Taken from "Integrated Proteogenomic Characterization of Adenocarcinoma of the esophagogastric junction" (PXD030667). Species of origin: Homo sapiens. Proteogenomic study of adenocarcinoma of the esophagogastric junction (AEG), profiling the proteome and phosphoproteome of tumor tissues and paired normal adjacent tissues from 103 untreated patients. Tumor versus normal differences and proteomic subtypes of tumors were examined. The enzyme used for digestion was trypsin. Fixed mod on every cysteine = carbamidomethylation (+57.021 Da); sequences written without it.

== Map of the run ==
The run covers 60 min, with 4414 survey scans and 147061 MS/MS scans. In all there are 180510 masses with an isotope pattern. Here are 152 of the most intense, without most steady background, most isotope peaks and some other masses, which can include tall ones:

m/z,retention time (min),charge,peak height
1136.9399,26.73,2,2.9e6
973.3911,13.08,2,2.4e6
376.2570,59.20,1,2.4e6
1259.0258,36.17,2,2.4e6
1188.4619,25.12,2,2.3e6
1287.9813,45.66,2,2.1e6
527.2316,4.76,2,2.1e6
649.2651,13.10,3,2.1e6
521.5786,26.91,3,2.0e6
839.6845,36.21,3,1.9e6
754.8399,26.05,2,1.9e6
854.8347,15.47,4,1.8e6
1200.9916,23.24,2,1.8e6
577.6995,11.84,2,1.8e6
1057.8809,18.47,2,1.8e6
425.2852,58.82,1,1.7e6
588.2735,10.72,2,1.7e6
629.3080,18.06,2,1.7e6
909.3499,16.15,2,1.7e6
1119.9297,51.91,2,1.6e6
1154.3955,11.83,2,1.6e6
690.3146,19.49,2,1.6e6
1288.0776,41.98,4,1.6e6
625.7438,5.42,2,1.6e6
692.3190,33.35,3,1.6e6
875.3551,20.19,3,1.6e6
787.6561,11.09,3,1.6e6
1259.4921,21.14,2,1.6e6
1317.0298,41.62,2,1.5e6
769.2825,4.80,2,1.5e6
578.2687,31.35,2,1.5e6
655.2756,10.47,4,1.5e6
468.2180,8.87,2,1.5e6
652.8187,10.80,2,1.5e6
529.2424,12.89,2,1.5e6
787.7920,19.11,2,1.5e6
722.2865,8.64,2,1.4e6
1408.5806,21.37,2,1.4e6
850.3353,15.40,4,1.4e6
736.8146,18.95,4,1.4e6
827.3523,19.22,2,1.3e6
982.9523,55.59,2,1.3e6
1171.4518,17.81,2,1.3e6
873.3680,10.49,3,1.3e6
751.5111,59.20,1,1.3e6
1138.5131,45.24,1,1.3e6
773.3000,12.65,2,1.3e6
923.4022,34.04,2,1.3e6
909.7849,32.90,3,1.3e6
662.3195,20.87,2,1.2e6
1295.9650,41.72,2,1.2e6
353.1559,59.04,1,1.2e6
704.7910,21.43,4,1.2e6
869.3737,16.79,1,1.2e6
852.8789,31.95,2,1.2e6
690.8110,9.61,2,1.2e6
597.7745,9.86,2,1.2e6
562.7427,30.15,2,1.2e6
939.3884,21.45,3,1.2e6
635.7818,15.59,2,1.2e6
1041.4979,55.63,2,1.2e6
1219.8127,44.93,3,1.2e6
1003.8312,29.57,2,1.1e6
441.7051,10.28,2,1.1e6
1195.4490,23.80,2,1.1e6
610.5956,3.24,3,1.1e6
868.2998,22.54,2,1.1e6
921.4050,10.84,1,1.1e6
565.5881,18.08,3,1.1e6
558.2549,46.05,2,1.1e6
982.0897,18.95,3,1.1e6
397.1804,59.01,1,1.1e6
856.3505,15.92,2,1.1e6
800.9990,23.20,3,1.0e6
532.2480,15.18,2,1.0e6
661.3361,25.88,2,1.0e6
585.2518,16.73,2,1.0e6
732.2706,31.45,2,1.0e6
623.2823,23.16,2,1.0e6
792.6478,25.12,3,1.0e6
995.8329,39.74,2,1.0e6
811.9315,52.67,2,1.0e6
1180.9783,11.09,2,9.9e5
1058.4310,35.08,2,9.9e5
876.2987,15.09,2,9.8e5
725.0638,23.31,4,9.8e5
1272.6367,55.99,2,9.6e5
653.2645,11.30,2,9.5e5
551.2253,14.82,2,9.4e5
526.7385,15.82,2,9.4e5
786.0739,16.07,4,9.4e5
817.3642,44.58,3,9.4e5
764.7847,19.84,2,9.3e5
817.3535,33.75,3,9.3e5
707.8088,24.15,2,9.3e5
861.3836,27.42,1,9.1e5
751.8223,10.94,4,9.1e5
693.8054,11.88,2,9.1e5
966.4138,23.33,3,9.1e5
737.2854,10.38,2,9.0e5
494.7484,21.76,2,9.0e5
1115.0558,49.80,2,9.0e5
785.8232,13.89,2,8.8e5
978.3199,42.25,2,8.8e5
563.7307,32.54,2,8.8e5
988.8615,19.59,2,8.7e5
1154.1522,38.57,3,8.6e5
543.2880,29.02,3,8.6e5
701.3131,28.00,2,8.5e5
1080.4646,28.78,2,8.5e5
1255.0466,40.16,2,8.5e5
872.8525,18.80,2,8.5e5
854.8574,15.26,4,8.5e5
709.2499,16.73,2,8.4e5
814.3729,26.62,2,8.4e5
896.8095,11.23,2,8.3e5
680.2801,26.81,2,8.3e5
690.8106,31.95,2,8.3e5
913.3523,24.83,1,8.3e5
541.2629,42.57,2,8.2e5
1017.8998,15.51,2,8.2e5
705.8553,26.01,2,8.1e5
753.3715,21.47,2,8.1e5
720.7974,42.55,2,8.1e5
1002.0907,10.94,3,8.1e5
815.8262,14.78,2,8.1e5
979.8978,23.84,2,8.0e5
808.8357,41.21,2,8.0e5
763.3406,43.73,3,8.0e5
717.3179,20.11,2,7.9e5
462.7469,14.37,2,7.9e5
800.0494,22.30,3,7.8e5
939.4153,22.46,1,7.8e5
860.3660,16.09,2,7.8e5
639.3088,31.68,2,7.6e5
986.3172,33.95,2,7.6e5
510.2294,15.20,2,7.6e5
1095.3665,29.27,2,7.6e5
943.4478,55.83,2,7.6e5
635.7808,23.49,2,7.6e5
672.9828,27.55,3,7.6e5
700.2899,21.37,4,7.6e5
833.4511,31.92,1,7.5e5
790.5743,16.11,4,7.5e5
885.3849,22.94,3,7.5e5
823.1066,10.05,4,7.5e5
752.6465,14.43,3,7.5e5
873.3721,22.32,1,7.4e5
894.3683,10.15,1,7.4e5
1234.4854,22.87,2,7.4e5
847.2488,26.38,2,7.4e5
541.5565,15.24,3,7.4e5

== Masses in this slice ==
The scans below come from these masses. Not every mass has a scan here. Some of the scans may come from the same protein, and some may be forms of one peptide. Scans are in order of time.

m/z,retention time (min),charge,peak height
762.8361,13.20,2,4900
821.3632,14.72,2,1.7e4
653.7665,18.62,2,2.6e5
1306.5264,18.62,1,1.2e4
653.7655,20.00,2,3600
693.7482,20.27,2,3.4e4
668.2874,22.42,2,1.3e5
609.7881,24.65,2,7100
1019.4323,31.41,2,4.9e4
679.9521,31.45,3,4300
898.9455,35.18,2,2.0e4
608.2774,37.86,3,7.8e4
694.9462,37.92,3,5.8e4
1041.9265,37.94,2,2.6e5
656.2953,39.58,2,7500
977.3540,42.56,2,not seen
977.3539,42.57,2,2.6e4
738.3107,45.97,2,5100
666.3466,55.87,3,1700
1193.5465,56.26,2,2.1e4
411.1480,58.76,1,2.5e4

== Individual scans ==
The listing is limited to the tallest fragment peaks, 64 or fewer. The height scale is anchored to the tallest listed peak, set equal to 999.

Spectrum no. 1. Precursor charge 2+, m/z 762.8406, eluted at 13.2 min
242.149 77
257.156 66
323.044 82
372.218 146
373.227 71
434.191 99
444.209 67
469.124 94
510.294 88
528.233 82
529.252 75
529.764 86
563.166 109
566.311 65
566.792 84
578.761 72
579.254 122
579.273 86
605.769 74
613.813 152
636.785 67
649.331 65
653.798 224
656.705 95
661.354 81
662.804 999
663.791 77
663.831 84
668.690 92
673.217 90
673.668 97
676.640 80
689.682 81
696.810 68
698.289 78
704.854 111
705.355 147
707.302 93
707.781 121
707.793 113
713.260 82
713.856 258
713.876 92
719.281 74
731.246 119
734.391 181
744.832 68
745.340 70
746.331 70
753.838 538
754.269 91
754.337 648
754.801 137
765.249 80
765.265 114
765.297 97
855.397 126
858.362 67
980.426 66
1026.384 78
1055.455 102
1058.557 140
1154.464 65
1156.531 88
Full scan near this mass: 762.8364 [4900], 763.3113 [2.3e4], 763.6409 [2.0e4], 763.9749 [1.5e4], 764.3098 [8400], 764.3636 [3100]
Peptide matches: {"EAPATGPS(ph)PQHPQK": 0.90}
Fragment annotation:
* 372.218 = y3
* 528.233 = y9++
* 529.764 = y10-H3PO4++
* 578.761 = y10++
* 605.769 = y11-NH3++
* 613.813 = y12-H3PO4++
* 649.331 = y13-H3PO4++
* 653.798 = y12-H2O++
* 662.804 = y12++
* 713.856 = prec-H3PO4++
* 734.391 = y6
* 753.838 = prec-H2O++
* 754.337 = prec-NH3++
* 980.426 = y8-H2O
* 1055.455 = y9
* 1058.557 = y10-H3PO4
* 1156.531 = y10

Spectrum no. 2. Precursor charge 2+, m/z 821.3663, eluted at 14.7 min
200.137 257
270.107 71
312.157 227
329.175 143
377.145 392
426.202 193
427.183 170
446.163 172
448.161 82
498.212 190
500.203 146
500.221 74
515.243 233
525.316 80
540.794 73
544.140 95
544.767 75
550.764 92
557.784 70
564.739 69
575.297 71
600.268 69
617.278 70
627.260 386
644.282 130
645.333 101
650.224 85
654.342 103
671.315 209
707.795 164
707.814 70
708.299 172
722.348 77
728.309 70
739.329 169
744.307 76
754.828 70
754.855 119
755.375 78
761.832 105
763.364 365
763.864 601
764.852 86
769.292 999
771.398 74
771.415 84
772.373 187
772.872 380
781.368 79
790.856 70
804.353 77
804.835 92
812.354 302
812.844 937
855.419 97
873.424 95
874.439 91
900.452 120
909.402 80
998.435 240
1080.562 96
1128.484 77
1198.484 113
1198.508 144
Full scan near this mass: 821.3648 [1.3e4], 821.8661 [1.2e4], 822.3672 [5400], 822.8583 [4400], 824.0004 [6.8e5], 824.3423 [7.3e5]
Peptide matches: {"QVTDAETKPKS(ph)PCT": 0.99}
Fragment annotation:
* 200.137 = a2
* 312.157 = b3-NH3
* 329.175 = b3
* 377.145 = y3
* 426.202 = b4-H2O
* 427.183 = b4-NH3
* 446.163 = y4-H3PO4
* 498.212 = b5-NH3
* 515.243 = b5
* 544.140 = y4
* 550.764 = y10-H3PO4++
* 627.260 = b6-NH3
* 644.282 = b6
* 671.315 = y6-H3PO4
* 707.795 = y12++
* 708.299 = y12++ 13C
* 728.309 = b7-NH3
* 761.832 = b13++
* 769.292 = y6
* 772.373 = prec-H3PO4++
* 812.354 = prec-H2O++
* 812.844 = prec-NH3++
* 855.419 = b8-H2O
* 873.424 = b8
* 900.452 = y8-H3PO4
* 998.435 = y8
* 1080.562 = b10-H2O
* 1198.508 = y10

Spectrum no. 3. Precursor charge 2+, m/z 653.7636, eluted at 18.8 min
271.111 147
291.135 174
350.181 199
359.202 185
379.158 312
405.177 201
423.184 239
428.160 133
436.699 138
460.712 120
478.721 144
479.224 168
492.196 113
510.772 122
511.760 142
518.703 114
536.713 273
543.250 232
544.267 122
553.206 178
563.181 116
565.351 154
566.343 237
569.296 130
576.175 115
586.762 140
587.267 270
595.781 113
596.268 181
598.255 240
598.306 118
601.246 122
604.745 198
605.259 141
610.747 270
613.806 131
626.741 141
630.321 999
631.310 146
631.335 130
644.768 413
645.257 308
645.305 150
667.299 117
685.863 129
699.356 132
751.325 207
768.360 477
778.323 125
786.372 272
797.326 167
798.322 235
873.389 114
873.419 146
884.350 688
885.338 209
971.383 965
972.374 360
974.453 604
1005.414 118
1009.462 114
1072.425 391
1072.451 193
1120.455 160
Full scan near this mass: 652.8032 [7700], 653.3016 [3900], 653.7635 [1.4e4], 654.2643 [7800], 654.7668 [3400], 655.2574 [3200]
Peptide matches: {"SFTSSS(ph)PSSPSR": 0.98}
Fragment annotation:
* 350.181 = y7-H3PO4++
* 359.202 = y3
* 405.177 = b4-H2O
* 423.184 = b4
* 536.713 = y10++
* 601.246 = y11-H2O++
* 630.321 = y6
* 644.768 = prec-H2O++
* 645.257 = prec-NH3++
* 786.372 = y8-H3PO4
* 797.326 = y7
* 873.419 = y9-H3PO4
* 884.350 = y8
* 971.383 = y9
* 974.453 = y10-H3PO4
* 1072.425 = y10

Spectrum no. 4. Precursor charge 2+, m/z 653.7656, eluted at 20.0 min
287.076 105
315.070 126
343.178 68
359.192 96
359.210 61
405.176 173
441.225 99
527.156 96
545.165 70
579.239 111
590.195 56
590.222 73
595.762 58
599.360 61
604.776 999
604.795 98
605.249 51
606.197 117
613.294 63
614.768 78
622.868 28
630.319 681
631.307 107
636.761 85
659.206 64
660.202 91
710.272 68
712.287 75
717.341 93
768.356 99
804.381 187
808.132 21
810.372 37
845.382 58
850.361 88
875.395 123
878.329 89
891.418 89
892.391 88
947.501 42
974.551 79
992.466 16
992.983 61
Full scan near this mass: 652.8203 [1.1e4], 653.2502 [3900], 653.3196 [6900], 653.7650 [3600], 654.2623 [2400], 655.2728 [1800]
Peptide matches: {"S(ph)FTSSSPSSPSR": 0.80, "SFT(ph)SSSPSSPSR": 0.15}
Fragment annotation for the leading candidate:
* 287.076 = a2
* 315.070 = b2
* 359.210 = y3
* 405.176 = b4-H3PO4
* 579.239 = b6-H3PO4
* 590.195 = b5
* 604.776 = prec-H3PO4++
* 613.294 = y6-NH3
* 630.319 = y6
* 659.206 = b6-H2O
* 717.341 = y7
* 804.381 = y8
* 850.361 = b9-H3PO4
* 891.418 = y9
* 992.466 = y10

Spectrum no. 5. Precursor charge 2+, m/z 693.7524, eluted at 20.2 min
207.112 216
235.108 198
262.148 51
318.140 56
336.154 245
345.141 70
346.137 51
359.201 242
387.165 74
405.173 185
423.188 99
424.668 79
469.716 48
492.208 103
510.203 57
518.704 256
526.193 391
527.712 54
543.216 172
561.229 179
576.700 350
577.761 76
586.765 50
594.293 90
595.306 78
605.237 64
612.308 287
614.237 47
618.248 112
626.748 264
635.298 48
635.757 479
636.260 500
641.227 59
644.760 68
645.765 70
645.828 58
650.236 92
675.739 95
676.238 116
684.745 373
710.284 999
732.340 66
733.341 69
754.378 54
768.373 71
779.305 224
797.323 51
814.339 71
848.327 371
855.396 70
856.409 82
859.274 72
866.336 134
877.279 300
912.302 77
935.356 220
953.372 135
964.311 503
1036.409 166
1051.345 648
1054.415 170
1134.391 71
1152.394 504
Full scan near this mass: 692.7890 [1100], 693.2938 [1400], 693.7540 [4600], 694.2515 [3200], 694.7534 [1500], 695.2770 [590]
Against scan 3, this peptide measures about 79.98 Da heavier. The peaks in common include that scan's b4 and y3. Moved by the same mass, divided by the ion's charge: scan 3's y6 to 710.284, y8 to 964.311, y9 to 1051.345, y10 to 1152.394, y10++ to 576.700.
Peptide matches: {"SFTSSS(ph)PSS(ph)PSR": 0.85, "SFTSSS(ph)PS(ph)SPSR": 0.15}
Fragment annotation for the leading candidate:
* 207.112 = a2
* 235.108 = b2
* 262.148 = y2
* 318.140 = b3-H2O
* 336.154 = b3
* 359.201 = y3
* 405.173 = b4-H2O
* 423.188 = b4
* 492.208 = b5-H2O
* 526.193 = y4
* 527.712 = y10-H3PO4++
* 576.700 = y10++
* 612.308 = y6-H3PO4
* 641.227 = y11-H2O++
* 644.760 = prec-H3PO4++
* 650.236 = y11++
* 684.745 = prec-H2O++
* 710.284 = y6
* 779.305 = y7-H3PO4
* 859.274 = y7-H2O
* 866.336 = y8-H3PO4
* 877.279 = y7
* 953.372 = y9-H3PO4
* 964.311 = y8
* 1051.345 = y9
* 1054.415 = y10-H3PO4
* 1134.391 = y10-H2O
* 1152.394 = y10

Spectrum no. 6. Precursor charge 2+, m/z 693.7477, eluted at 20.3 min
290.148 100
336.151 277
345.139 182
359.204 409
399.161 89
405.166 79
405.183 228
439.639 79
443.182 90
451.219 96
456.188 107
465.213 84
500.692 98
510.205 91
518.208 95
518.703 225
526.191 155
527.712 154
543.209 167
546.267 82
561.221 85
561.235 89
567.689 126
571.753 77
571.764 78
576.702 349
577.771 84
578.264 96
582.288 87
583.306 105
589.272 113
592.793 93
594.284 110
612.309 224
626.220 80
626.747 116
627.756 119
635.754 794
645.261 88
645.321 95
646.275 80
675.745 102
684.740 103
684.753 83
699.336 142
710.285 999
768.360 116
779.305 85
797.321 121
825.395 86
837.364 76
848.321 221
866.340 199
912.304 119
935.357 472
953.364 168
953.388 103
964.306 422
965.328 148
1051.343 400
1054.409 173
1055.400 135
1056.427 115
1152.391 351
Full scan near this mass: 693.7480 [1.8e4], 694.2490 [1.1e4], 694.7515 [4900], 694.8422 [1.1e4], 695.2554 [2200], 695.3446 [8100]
The same precursor as scan 5 and at about the same time. A modification may sit on another residue here, which would move the fragments between the two sites. The peaks in common include that scan's b3, y3, y6, y8, y9, y10 and y10++.
Peptide matches: {"SFTSS(ph)SPSS(ph)PSR": 0.75, "SFTSSS(ph)PSS(ph)PSR": 0.10, "SFTSS(ph)SPS(ph)SPSR": 0.05}
Fragment annotation for the leading candidate:
* 336.151 = b3
* 359.204 = y3
* 399.161 = y7++
* 405.183 = b4-H2O
* 527.712 = y10-H3PO4++
* 567.689 = y10-H2O++
* 576.702 = y10++
* 612.309 = y6-H3PO4
* 684.753 = prec-H2O++
* 699.336 = y7-H3PO4
* 710.285 = y6
* 779.305 = y7-H2O
* 797.321 = y7
* 866.340 = y8-H3PO4
* 953.364 = y9-H3PO4
* 964.306 = y8
* 1051.343 = y9
* 1054.409 = y10-H3PO4
* 1152.391 = y10

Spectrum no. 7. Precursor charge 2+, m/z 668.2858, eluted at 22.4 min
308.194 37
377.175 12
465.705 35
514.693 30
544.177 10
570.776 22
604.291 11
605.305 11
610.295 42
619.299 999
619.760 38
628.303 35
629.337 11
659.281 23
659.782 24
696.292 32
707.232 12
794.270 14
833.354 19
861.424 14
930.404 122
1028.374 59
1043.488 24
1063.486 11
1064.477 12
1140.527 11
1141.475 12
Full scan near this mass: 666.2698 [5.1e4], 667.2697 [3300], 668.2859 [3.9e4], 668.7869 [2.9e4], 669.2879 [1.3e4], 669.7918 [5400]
Peptide matches: {"PPIPHSYS(ph)SDR": 0.95}
Fragment annotation:
* 308.194 = b3
* 377.175 = y3
* 465.705 = y8-H3PO4++
* 514.693 = y8++
* 544.177 = y4
* 570.776 = y10-H3PO4++
* 619.299 = prec-H3PO4++
* 619.760 = y10++
* 629.337 = b6
* 659.281 = prec-H2O++
* 659.782 = prec-NH3++
* 696.292 = y6-H3PO4
* 707.232 = y5
* 794.270 = y6
* 833.354 = y7-H3PO4
* 861.424 = b8-H3PO4
* 930.404 = y8-H3PO4
* 1028.374 = y8
* 1043.488 = y9-H3PO4
* 1063.486 = b10-H3PO4
* 1140.527 = y10-H3PO4
* 1141.475 = y9

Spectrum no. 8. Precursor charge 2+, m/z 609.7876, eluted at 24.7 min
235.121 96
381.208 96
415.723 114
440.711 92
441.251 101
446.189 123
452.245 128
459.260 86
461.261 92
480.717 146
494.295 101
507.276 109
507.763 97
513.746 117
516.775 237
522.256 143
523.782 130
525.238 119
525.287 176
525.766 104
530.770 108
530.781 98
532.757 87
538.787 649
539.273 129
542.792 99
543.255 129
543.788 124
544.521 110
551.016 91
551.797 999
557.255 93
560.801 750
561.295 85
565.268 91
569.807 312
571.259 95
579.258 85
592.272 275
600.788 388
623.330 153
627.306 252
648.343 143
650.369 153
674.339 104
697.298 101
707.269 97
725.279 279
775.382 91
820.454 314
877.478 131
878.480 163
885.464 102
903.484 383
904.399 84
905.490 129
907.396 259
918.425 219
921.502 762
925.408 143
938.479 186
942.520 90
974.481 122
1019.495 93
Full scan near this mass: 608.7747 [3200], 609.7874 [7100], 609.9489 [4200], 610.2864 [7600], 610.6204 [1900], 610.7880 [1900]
Peptide matches: {"AQTS(ph)KELSFK": 0.98}
Fragment annotation:
* 381.208 = y3
* 461.261 = y8-H3PO4++
* 494.295 = y4
* 525.287 = y9-H3PO4++
* 560.801 = prec-H3PO4++
* 565.268 = y9-H2O++
* 600.788 = prec-H2O++
* 623.330 = y5
* 627.306 = b6-H3PO4
* 707.269 = b6-H2O
* 725.279 = b6
* 820.454 = y7-H3PO4
* 907.396 = b8-H2O
* 918.425 = y7
* 921.502 = y8-H3PO4
* 925.408 = b8
* 974.481 = b9-H3PO4
* 1019.495 = y8

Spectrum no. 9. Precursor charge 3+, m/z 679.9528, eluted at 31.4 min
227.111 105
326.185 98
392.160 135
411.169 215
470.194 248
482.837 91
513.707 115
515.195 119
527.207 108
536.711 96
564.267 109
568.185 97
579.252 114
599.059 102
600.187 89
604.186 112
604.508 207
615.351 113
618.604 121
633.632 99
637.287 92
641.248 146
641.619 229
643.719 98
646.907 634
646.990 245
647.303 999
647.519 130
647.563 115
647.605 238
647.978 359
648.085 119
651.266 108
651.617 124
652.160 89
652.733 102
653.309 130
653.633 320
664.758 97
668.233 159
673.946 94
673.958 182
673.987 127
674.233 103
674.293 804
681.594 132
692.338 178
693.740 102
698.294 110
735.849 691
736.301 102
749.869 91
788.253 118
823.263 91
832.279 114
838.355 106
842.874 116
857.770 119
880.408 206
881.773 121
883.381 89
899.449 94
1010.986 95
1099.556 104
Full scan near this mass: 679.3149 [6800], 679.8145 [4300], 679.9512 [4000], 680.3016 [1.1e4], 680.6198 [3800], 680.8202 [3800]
Peptide matches: {"DRES(ph)PRSYSSTLTDMGR": 0.90}
Fragment annotation:
* 411.169 = b6++
* 470.194 = b4-H3PO4
* 527.207 = b8-H2O++
* 568.185 = b4
* 579.252 = y5
* 641.619 = y16+++
* 647.303 = prec-H3PO4+++
* 664.758 = b11-H2O++
* 673.958 = prec-H2O+++
* 674.293 = prec-NH3+++
* 692.338 = y6
* 735.849 = y13++
* 838.355 = b14++
* 880.408 = y8
* 883.381 = b16-H3PO4++

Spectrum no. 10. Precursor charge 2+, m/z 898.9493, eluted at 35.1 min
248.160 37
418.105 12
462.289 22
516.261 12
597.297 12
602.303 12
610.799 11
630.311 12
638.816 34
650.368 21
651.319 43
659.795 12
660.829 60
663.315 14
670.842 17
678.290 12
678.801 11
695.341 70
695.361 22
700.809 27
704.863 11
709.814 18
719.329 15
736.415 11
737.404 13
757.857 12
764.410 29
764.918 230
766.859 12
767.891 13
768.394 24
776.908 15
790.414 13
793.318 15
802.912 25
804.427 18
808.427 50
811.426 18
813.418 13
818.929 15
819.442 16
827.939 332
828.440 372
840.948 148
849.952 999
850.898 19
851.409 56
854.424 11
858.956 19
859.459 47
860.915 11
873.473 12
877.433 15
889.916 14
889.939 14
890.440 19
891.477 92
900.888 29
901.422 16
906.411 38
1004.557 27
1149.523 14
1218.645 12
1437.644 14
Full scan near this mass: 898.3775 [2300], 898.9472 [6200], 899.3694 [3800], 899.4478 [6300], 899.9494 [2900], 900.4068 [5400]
Peptide matches: {"TS(ph)PGRVDLPGSSTTLTK": 0.95}
Fragment annotation:
* 248.160 = y2
* 462.289 = y4
* 650.368 = y6
* 659.795 = b13-NH3++
* 678.290 = b6
* 695.341 = b7-H3PO4
* 709.814 = b14-H2O++
* 737.404 = y7
* 764.918 = y15++
* 766.859 = b15-NH3++
* 776.908 = b16-H3PO4++
* 793.318 = b7
* 808.427 = b8-H3PO4
* 849.952 = prec-H3PO4++
* 873.473 = y9-H2O
* 889.939 = prec-H2O++
* 890.440 = prec-NH3++
* 891.477 = y9
* 906.411 = b8
* 1004.557 = y10
* 1218.645 = y12

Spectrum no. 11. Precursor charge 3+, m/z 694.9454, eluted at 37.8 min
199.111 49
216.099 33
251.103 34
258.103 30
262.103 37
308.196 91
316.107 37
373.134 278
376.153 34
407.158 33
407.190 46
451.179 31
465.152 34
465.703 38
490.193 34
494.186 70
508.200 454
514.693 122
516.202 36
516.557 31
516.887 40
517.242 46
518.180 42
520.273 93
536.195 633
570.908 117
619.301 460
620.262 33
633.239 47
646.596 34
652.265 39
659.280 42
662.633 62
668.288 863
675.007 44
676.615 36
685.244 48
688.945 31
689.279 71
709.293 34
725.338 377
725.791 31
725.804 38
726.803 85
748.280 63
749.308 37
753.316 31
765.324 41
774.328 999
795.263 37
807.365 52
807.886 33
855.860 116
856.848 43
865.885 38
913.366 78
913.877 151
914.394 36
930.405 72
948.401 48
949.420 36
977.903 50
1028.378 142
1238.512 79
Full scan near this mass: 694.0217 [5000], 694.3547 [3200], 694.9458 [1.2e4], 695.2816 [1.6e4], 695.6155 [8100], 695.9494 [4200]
Peptide matches: {"GAEDYPDPPIPHSYS(ph)SDR": 0.35, "GAEDYPDPPIPHS(ph)YSSDR": 0.35, "GAEDYPDPPIPHSYSS(ph)DR": 0.20}
Fragment annotation for the leading candidate:
* 251.103 = internal SY
* 258.103 = b3
* 308.196 = internal PPI
* 373.134 = b4
* 407.190 = internal PDPP
* 465.703 = y8-H3PO4++
* 508.200 = a5
* 514.693 = y8++
* 518.180 = b5-H2O
* 520.273 = internal PDPPI
* 536.195 = b5
* 619.301 = y11-H3PO4++
* 633.239 = b6
* 652.265 = y16+++
* 659.280 = y11-H2O++
* 668.288 = y11++
* 688.945 = prec-H2O+++
* 689.279 = prec-NH3+++
* 725.338 = y13-H3PO4++
* 725.804 = y12++
* 748.280 = b7
* 765.324 = y13-H2O++
* 774.328 = y13++
* 855.860 = y14++
* 913.366 = y15++
* 930.405 = y8-H3PO4
* 977.903 = y16++
* 1028.378 = y8
* 1238.512 = y10

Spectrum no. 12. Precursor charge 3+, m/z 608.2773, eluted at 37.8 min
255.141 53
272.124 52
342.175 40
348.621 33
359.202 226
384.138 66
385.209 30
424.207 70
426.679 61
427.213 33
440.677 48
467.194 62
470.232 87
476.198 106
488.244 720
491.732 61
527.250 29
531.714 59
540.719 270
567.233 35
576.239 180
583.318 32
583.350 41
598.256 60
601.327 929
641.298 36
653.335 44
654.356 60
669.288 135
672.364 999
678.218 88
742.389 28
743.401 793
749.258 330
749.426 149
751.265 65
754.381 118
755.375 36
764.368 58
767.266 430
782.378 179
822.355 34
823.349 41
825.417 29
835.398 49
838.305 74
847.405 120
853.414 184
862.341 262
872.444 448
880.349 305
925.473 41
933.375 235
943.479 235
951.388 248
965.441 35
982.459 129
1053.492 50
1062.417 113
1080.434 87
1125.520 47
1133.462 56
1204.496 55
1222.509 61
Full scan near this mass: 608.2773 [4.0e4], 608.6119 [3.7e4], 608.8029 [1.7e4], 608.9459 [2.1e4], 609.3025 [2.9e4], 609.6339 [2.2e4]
Peptide matches: no peptide assigned

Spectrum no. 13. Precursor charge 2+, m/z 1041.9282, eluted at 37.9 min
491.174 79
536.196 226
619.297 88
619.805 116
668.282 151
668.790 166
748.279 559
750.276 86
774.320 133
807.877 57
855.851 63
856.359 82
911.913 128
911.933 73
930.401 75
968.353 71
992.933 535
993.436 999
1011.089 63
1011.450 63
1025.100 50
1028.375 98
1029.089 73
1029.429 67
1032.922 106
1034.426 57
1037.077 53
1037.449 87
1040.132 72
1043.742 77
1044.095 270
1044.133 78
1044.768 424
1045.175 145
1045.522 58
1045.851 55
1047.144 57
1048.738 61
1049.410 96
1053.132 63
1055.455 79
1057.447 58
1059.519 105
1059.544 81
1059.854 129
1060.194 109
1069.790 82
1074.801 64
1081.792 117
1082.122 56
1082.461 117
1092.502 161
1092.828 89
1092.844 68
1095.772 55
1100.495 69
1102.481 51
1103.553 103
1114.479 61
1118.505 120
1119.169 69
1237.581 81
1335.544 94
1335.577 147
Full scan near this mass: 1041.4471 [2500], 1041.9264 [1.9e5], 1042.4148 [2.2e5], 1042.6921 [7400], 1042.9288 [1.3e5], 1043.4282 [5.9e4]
Peptide matches: {"GAEDYPDPPIPHS(ph)YSSDR": 0.25, "GAEDYPDPPIPHSYSS(ph)DR": 0.20, "GAEDYPDPPIPHSYS(ph)SDR": 0.15, "none of these": 0.40}
Fragment annotation for the leading candidate:
* 491.174 = internal DYPD
* 536.196 = b5
* 619.297 = y11-H3PO4++
* 668.282 = y11++
* 668.790 = y11++ 13C
* 748.279 = b7
* 774.320 = y13++
* 855.851 = y14++
* 856.359 = y14++ 13C
* 930.401 = y8-H3PO4
* 992.933 = prec-H3PO4++
* 993.436 = prec-H3PO4++ 13C
* 1028.375 = y8
* 1032.922 = prec-H2O++
* 1037.449 = b10-H2O
* 1055.455 = b10
* 1237.581 = y11-H3PO4
* 1335.577 = y11

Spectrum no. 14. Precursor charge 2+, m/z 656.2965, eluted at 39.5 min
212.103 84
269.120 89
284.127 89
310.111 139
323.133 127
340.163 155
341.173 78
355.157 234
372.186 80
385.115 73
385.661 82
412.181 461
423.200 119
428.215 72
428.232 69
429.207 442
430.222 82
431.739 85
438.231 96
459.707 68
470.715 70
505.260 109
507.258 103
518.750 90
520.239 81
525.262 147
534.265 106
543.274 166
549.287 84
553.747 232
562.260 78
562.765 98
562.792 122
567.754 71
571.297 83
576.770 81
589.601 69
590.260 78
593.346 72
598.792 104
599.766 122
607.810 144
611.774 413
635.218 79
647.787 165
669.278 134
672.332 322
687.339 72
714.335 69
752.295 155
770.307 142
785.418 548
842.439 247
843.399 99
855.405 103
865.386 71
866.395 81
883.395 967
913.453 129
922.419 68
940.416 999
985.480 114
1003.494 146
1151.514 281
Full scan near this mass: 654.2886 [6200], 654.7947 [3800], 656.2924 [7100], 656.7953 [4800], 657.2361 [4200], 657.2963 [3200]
Peptide matches: {"KT(ph)PESFLGPNAA": 0.90, "KTPES(ph)FLGPNAA": 0.05}
Fragment annotation for the leading candidate:
* 212.103 = internal PN
* 310.111 = b2
* 340.163 = internal GPNA
* 355.157 = y4-NH3
* 372.186 = y4
* 385.661 = b6++
* 412.181 = y5-NH3
* 429.207 = y5
* 438.231 = b4-H3PO4
* 470.715 = b8++
* 525.262 = b5-H3PO4
* 562.792 = b11-H3PO4++
* 567.754 = b10-NH3++
* 611.774 = b11++
* 647.787 = prec-NH3++
* 672.332 = b6-H3PO4
* 752.295 = b6-H2O
* 770.307 = b6
* 785.418 = b7-H3PO4
* 842.439 = b8-H3PO4
* 865.386 = b7-H2O
* 883.395 = b7
* 922.419 = b8-H2O
* 940.416 = b8
* 985.480 = y10-NH3
* 1151.514 = b10

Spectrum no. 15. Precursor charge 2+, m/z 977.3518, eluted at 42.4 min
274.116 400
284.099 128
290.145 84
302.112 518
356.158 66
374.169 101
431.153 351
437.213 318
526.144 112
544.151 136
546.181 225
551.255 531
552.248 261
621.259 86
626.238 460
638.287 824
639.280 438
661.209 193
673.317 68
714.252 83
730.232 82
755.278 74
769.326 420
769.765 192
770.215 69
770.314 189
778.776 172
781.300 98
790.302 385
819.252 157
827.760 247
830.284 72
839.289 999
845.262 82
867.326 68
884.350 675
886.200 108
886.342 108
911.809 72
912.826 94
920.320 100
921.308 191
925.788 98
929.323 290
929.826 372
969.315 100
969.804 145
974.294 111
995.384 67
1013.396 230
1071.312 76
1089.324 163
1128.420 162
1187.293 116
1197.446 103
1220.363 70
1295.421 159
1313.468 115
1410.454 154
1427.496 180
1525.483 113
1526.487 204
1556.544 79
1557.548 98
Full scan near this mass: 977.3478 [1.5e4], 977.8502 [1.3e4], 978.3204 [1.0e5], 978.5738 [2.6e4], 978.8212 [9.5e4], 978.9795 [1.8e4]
Peptide matches: {"EFPLGEDS(ph)DEEPDHEE": 0.90}
Fragment annotation:
* 356.158 = b3-H2O
* 374.169 = b3
* 626.238 = y5
* 673.317 = b6
* 755.278 = y6
* 790.302 = b14-H3PO4++
* 830.284 = b14-H2O++
* 839.289 = b14++
* 912.826 = y15++

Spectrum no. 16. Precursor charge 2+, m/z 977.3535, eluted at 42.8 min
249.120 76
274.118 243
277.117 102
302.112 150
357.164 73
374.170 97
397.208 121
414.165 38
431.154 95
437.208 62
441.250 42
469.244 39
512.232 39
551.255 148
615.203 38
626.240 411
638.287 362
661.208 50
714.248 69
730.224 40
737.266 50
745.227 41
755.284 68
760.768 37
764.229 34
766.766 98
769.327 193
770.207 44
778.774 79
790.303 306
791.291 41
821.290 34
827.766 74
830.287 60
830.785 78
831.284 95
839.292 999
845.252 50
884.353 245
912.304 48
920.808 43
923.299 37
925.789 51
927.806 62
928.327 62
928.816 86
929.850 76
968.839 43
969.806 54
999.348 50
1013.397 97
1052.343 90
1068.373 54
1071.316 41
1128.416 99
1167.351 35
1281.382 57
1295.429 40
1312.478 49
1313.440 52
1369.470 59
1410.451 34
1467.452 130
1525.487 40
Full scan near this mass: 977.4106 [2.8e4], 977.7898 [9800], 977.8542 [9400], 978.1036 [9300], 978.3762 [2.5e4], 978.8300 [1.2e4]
The same precursor as scan 15 and at about the same time. Recurring here: that scan's b3, b14++, y5 and y6.
Peptide matches: {"EFPLGEDS(ph)DEEPDHEE": 0.99}
Fragment annotation:
* 249.120 = a2
* 277.117 = b2
* 374.170 = b3
* 397.208 = internal PLGE
* 414.165 = y3
* 469.244 = b4-H2O
* 512.232 = internal PLGED
* 626.240 = y5
* 737.266 = y6-H2O
* 755.284 = y6
* 790.303 = b14-H3PO4++
* 830.287 = b14-H2O++
* 830.785 = b14-H2O++ 13C
* 831.284 = b14-H2O++ 13C2
* 839.292 = b14++
* 968.839 = prec-NH3++
* 999.348 = y8
* 1052.343 = b9-H2O
* 1068.373 = y9-H3PO4
* 1281.382 = y10
* 1369.470 = y12-H3PO4
* 1467.452 = y12

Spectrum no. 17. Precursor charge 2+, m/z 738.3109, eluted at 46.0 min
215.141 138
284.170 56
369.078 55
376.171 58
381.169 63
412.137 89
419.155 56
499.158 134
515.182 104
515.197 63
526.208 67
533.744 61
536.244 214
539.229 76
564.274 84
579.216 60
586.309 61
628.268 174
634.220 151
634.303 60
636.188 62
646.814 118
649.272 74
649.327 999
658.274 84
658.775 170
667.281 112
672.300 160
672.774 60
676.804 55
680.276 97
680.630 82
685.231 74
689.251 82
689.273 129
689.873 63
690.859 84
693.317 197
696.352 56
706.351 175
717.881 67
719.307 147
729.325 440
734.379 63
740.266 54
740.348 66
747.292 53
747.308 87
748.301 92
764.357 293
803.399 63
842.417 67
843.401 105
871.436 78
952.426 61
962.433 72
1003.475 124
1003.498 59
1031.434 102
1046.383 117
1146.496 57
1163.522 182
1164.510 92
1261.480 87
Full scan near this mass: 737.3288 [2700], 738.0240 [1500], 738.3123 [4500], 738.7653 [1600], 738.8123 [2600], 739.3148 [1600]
Peptide matches: {"SNS(ph)PPALGPEACPV": 0.70, "S(ph)NSPPALGPEACPV": 0.25}
Fragment annotation for the leading candidate:
* 215.141 = y2
* 369.078 = b3
* 536.244 = b6-H3PO4
* 634.220 = b6
* 649.327 = b7-H3PO4
* 672.300 = y6
* 706.351 = b8-H3PO4
* 719.307 = a7
* 729.325 = y7
* 747.308 = b7
* 803.399 = b9-H3PO4
* 842.417 = y8
* 1003.475 = b11-H3PO4
* 1163.522 = b12-H3PO4
* 1261.480 = b12

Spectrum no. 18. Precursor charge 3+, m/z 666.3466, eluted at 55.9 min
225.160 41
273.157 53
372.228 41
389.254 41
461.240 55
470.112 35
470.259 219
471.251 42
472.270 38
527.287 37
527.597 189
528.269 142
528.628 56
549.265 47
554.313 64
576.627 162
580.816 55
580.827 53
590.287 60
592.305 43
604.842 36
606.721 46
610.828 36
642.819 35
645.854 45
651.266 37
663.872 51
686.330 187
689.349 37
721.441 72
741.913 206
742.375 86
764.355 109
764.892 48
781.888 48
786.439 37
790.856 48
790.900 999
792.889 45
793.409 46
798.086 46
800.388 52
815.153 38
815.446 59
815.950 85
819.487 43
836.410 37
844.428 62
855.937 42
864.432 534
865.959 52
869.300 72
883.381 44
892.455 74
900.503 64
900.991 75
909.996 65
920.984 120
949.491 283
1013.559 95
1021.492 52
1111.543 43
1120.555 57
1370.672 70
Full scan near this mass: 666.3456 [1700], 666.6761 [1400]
Peptide matches: {"VGIFPISYVEKLT(ph)PPEK": 0.99}
Fragment annotation:
* 461.240 = internal PISY
* 470.259 = y4
* 576.627 = y14+++
* 651.266 = y5
* 689.349 = internal PISYVE
* 741.913 = y13-H3PO4++
* 742.375 = y12++
* 764.355 = y6
* 781.888 = y13-H2O++
* 790.900 = y13++
* 815.446 = y14-H3PO4++
* 815.950 = y14-H3PO4++ 13C
* 855.937 = y14-NH3++
* 864.432 = y14++
* 892.455 = y7
* 900.503 = y16-H3PO4++
* 920.984 = y15++
* 949.491 = y16++
* 1021.492 = y8
* 1120.555 = y9
* 1370.672 = y11

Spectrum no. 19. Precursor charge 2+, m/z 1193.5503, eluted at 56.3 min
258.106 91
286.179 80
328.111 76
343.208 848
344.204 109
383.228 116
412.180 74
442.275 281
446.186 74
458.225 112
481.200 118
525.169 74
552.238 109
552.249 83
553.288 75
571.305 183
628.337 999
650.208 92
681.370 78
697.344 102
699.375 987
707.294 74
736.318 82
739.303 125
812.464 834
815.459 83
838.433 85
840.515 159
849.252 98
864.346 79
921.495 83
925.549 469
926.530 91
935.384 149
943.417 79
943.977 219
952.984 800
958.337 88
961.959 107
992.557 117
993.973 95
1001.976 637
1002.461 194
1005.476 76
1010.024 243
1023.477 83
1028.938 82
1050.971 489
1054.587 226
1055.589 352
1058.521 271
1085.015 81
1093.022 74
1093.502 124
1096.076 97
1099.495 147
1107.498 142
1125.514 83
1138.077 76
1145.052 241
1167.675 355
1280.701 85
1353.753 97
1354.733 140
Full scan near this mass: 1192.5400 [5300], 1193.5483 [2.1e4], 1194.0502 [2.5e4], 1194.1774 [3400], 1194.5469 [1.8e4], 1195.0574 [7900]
Peptide matches: {"TALPTSGS(ph)S(ph)AGELELLAGEVPAR": 0.75, "TALPTS(ph)GSS(ph)AGELELLAGEVPAR": 0.15, "TALPT(ph)SGSS(ph)AGELELLAGEVPAR": 0.05}
Fragment annotation for the leading candidate:
* 258.106 = internal AGE
* 286.179 = b3
* 343.208 = y3
* 383.228 = b4
* 442.275 = y4
* 553.288 = b6-H2O
* 571.305 = b6
* 628.337 = b7
* 681.370 = y7-H2O
* 697.344 = b8-H3PO4
* 699.375 = y7
* 812.464 = y8
* 864.346 = b9-H3PO4
* 925.549 = y9
* 935.384 = b10-H3PO4
* 943.417 = y18-NH3++
* 1001.976 = y20-H3PO4++
* 1050.971 = y20++
* 1054.587 = y10
* 1058.521 = y21-H3PO4++
* 1107.498 = y21++
* 1167.675 = y11
* 1353.753 = y13

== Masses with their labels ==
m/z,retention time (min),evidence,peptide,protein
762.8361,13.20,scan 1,EAPATGPS(ph)PQHPQK,SHARPIN
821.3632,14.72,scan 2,QVTDAETKPKS(ph)PCT,BUB3
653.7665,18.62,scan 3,SFTSSS(ph)PSSPSR,SORBS2
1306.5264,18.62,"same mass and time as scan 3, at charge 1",SFTSSS(ph)PSSPSR,SORBS2
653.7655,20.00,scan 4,S(ph)FTSSSPSSPSR (site uncertain),SORBS2
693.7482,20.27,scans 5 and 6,SFTSSS(ph)PSS(ph)PSR (site uncertain),SORBS2
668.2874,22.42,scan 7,PPIPHSYS(ph)SDR,SORBS2
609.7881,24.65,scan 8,AQTS(ph)KELSFK,SORBS2
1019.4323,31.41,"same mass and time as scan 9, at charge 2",DRES(ph)PRSYSSTLTDMGR,SORBS2
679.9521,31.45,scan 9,DRES(ph)PRSYSSTLTDMGR,SORBS2
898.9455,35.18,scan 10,TS(ph)PGRVDLPGSSTTLTK,SORBS2
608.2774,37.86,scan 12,unknown,-
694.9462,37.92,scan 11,GAEDYPDPPIPHSYS(ph)SDR (site uncertain),SORBS2
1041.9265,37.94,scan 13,GAEDYPDPPIPHS(ph)YSSDR (only a guess),"SORBS2, if the peptide is right"
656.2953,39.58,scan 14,KT(ph)PESFLGPNAA (site uncertain),EPN1 (or a close relative)
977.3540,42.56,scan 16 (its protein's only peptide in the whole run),EFPLGEDS(ph)DEEPDHEE,SLC18A1 (rests on one peptide)
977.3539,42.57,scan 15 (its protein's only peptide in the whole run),EFPLGEDS(ph)DEEPDHEE,SLC18A1 (rests on one peptide)
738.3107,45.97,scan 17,SNS(ph)PPALGPEACPV (site uncertain),SHARPIN
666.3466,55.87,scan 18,VGIFPISYVEKLT(ph)PPEK,SORBS2
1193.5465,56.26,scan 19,TALPTSGS(ph)S(ph)AGELELLAGEVPAR (site uncertain),EPN1
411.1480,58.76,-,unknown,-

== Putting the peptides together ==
- Scans 1 and 17: 2 peptides of Sharpin (SHARPIN, Q9H0F6). These scans cover residues 129-142 and 305-318 of its 387 residues.
- Scans 3, 4, 5, 6, 7, 8, 9, 10, 11 and 18: 7 peptides of Sorbin and SH3 domain-containing protein 2 (SORBS2, O94875). These scans cover residues 277-305, 835-851, 876-885, 909-925 and 1003-1020 of its 1100 residues. Scan 13 may belong here too.
- Scans 14 and 19: 2 peptides of Epsin-1 (EPN1, Q9Y6I3). These scans cover residues 412-434 and 469-480 of its 576 residues. 1 of the peptides could also come from a close relative.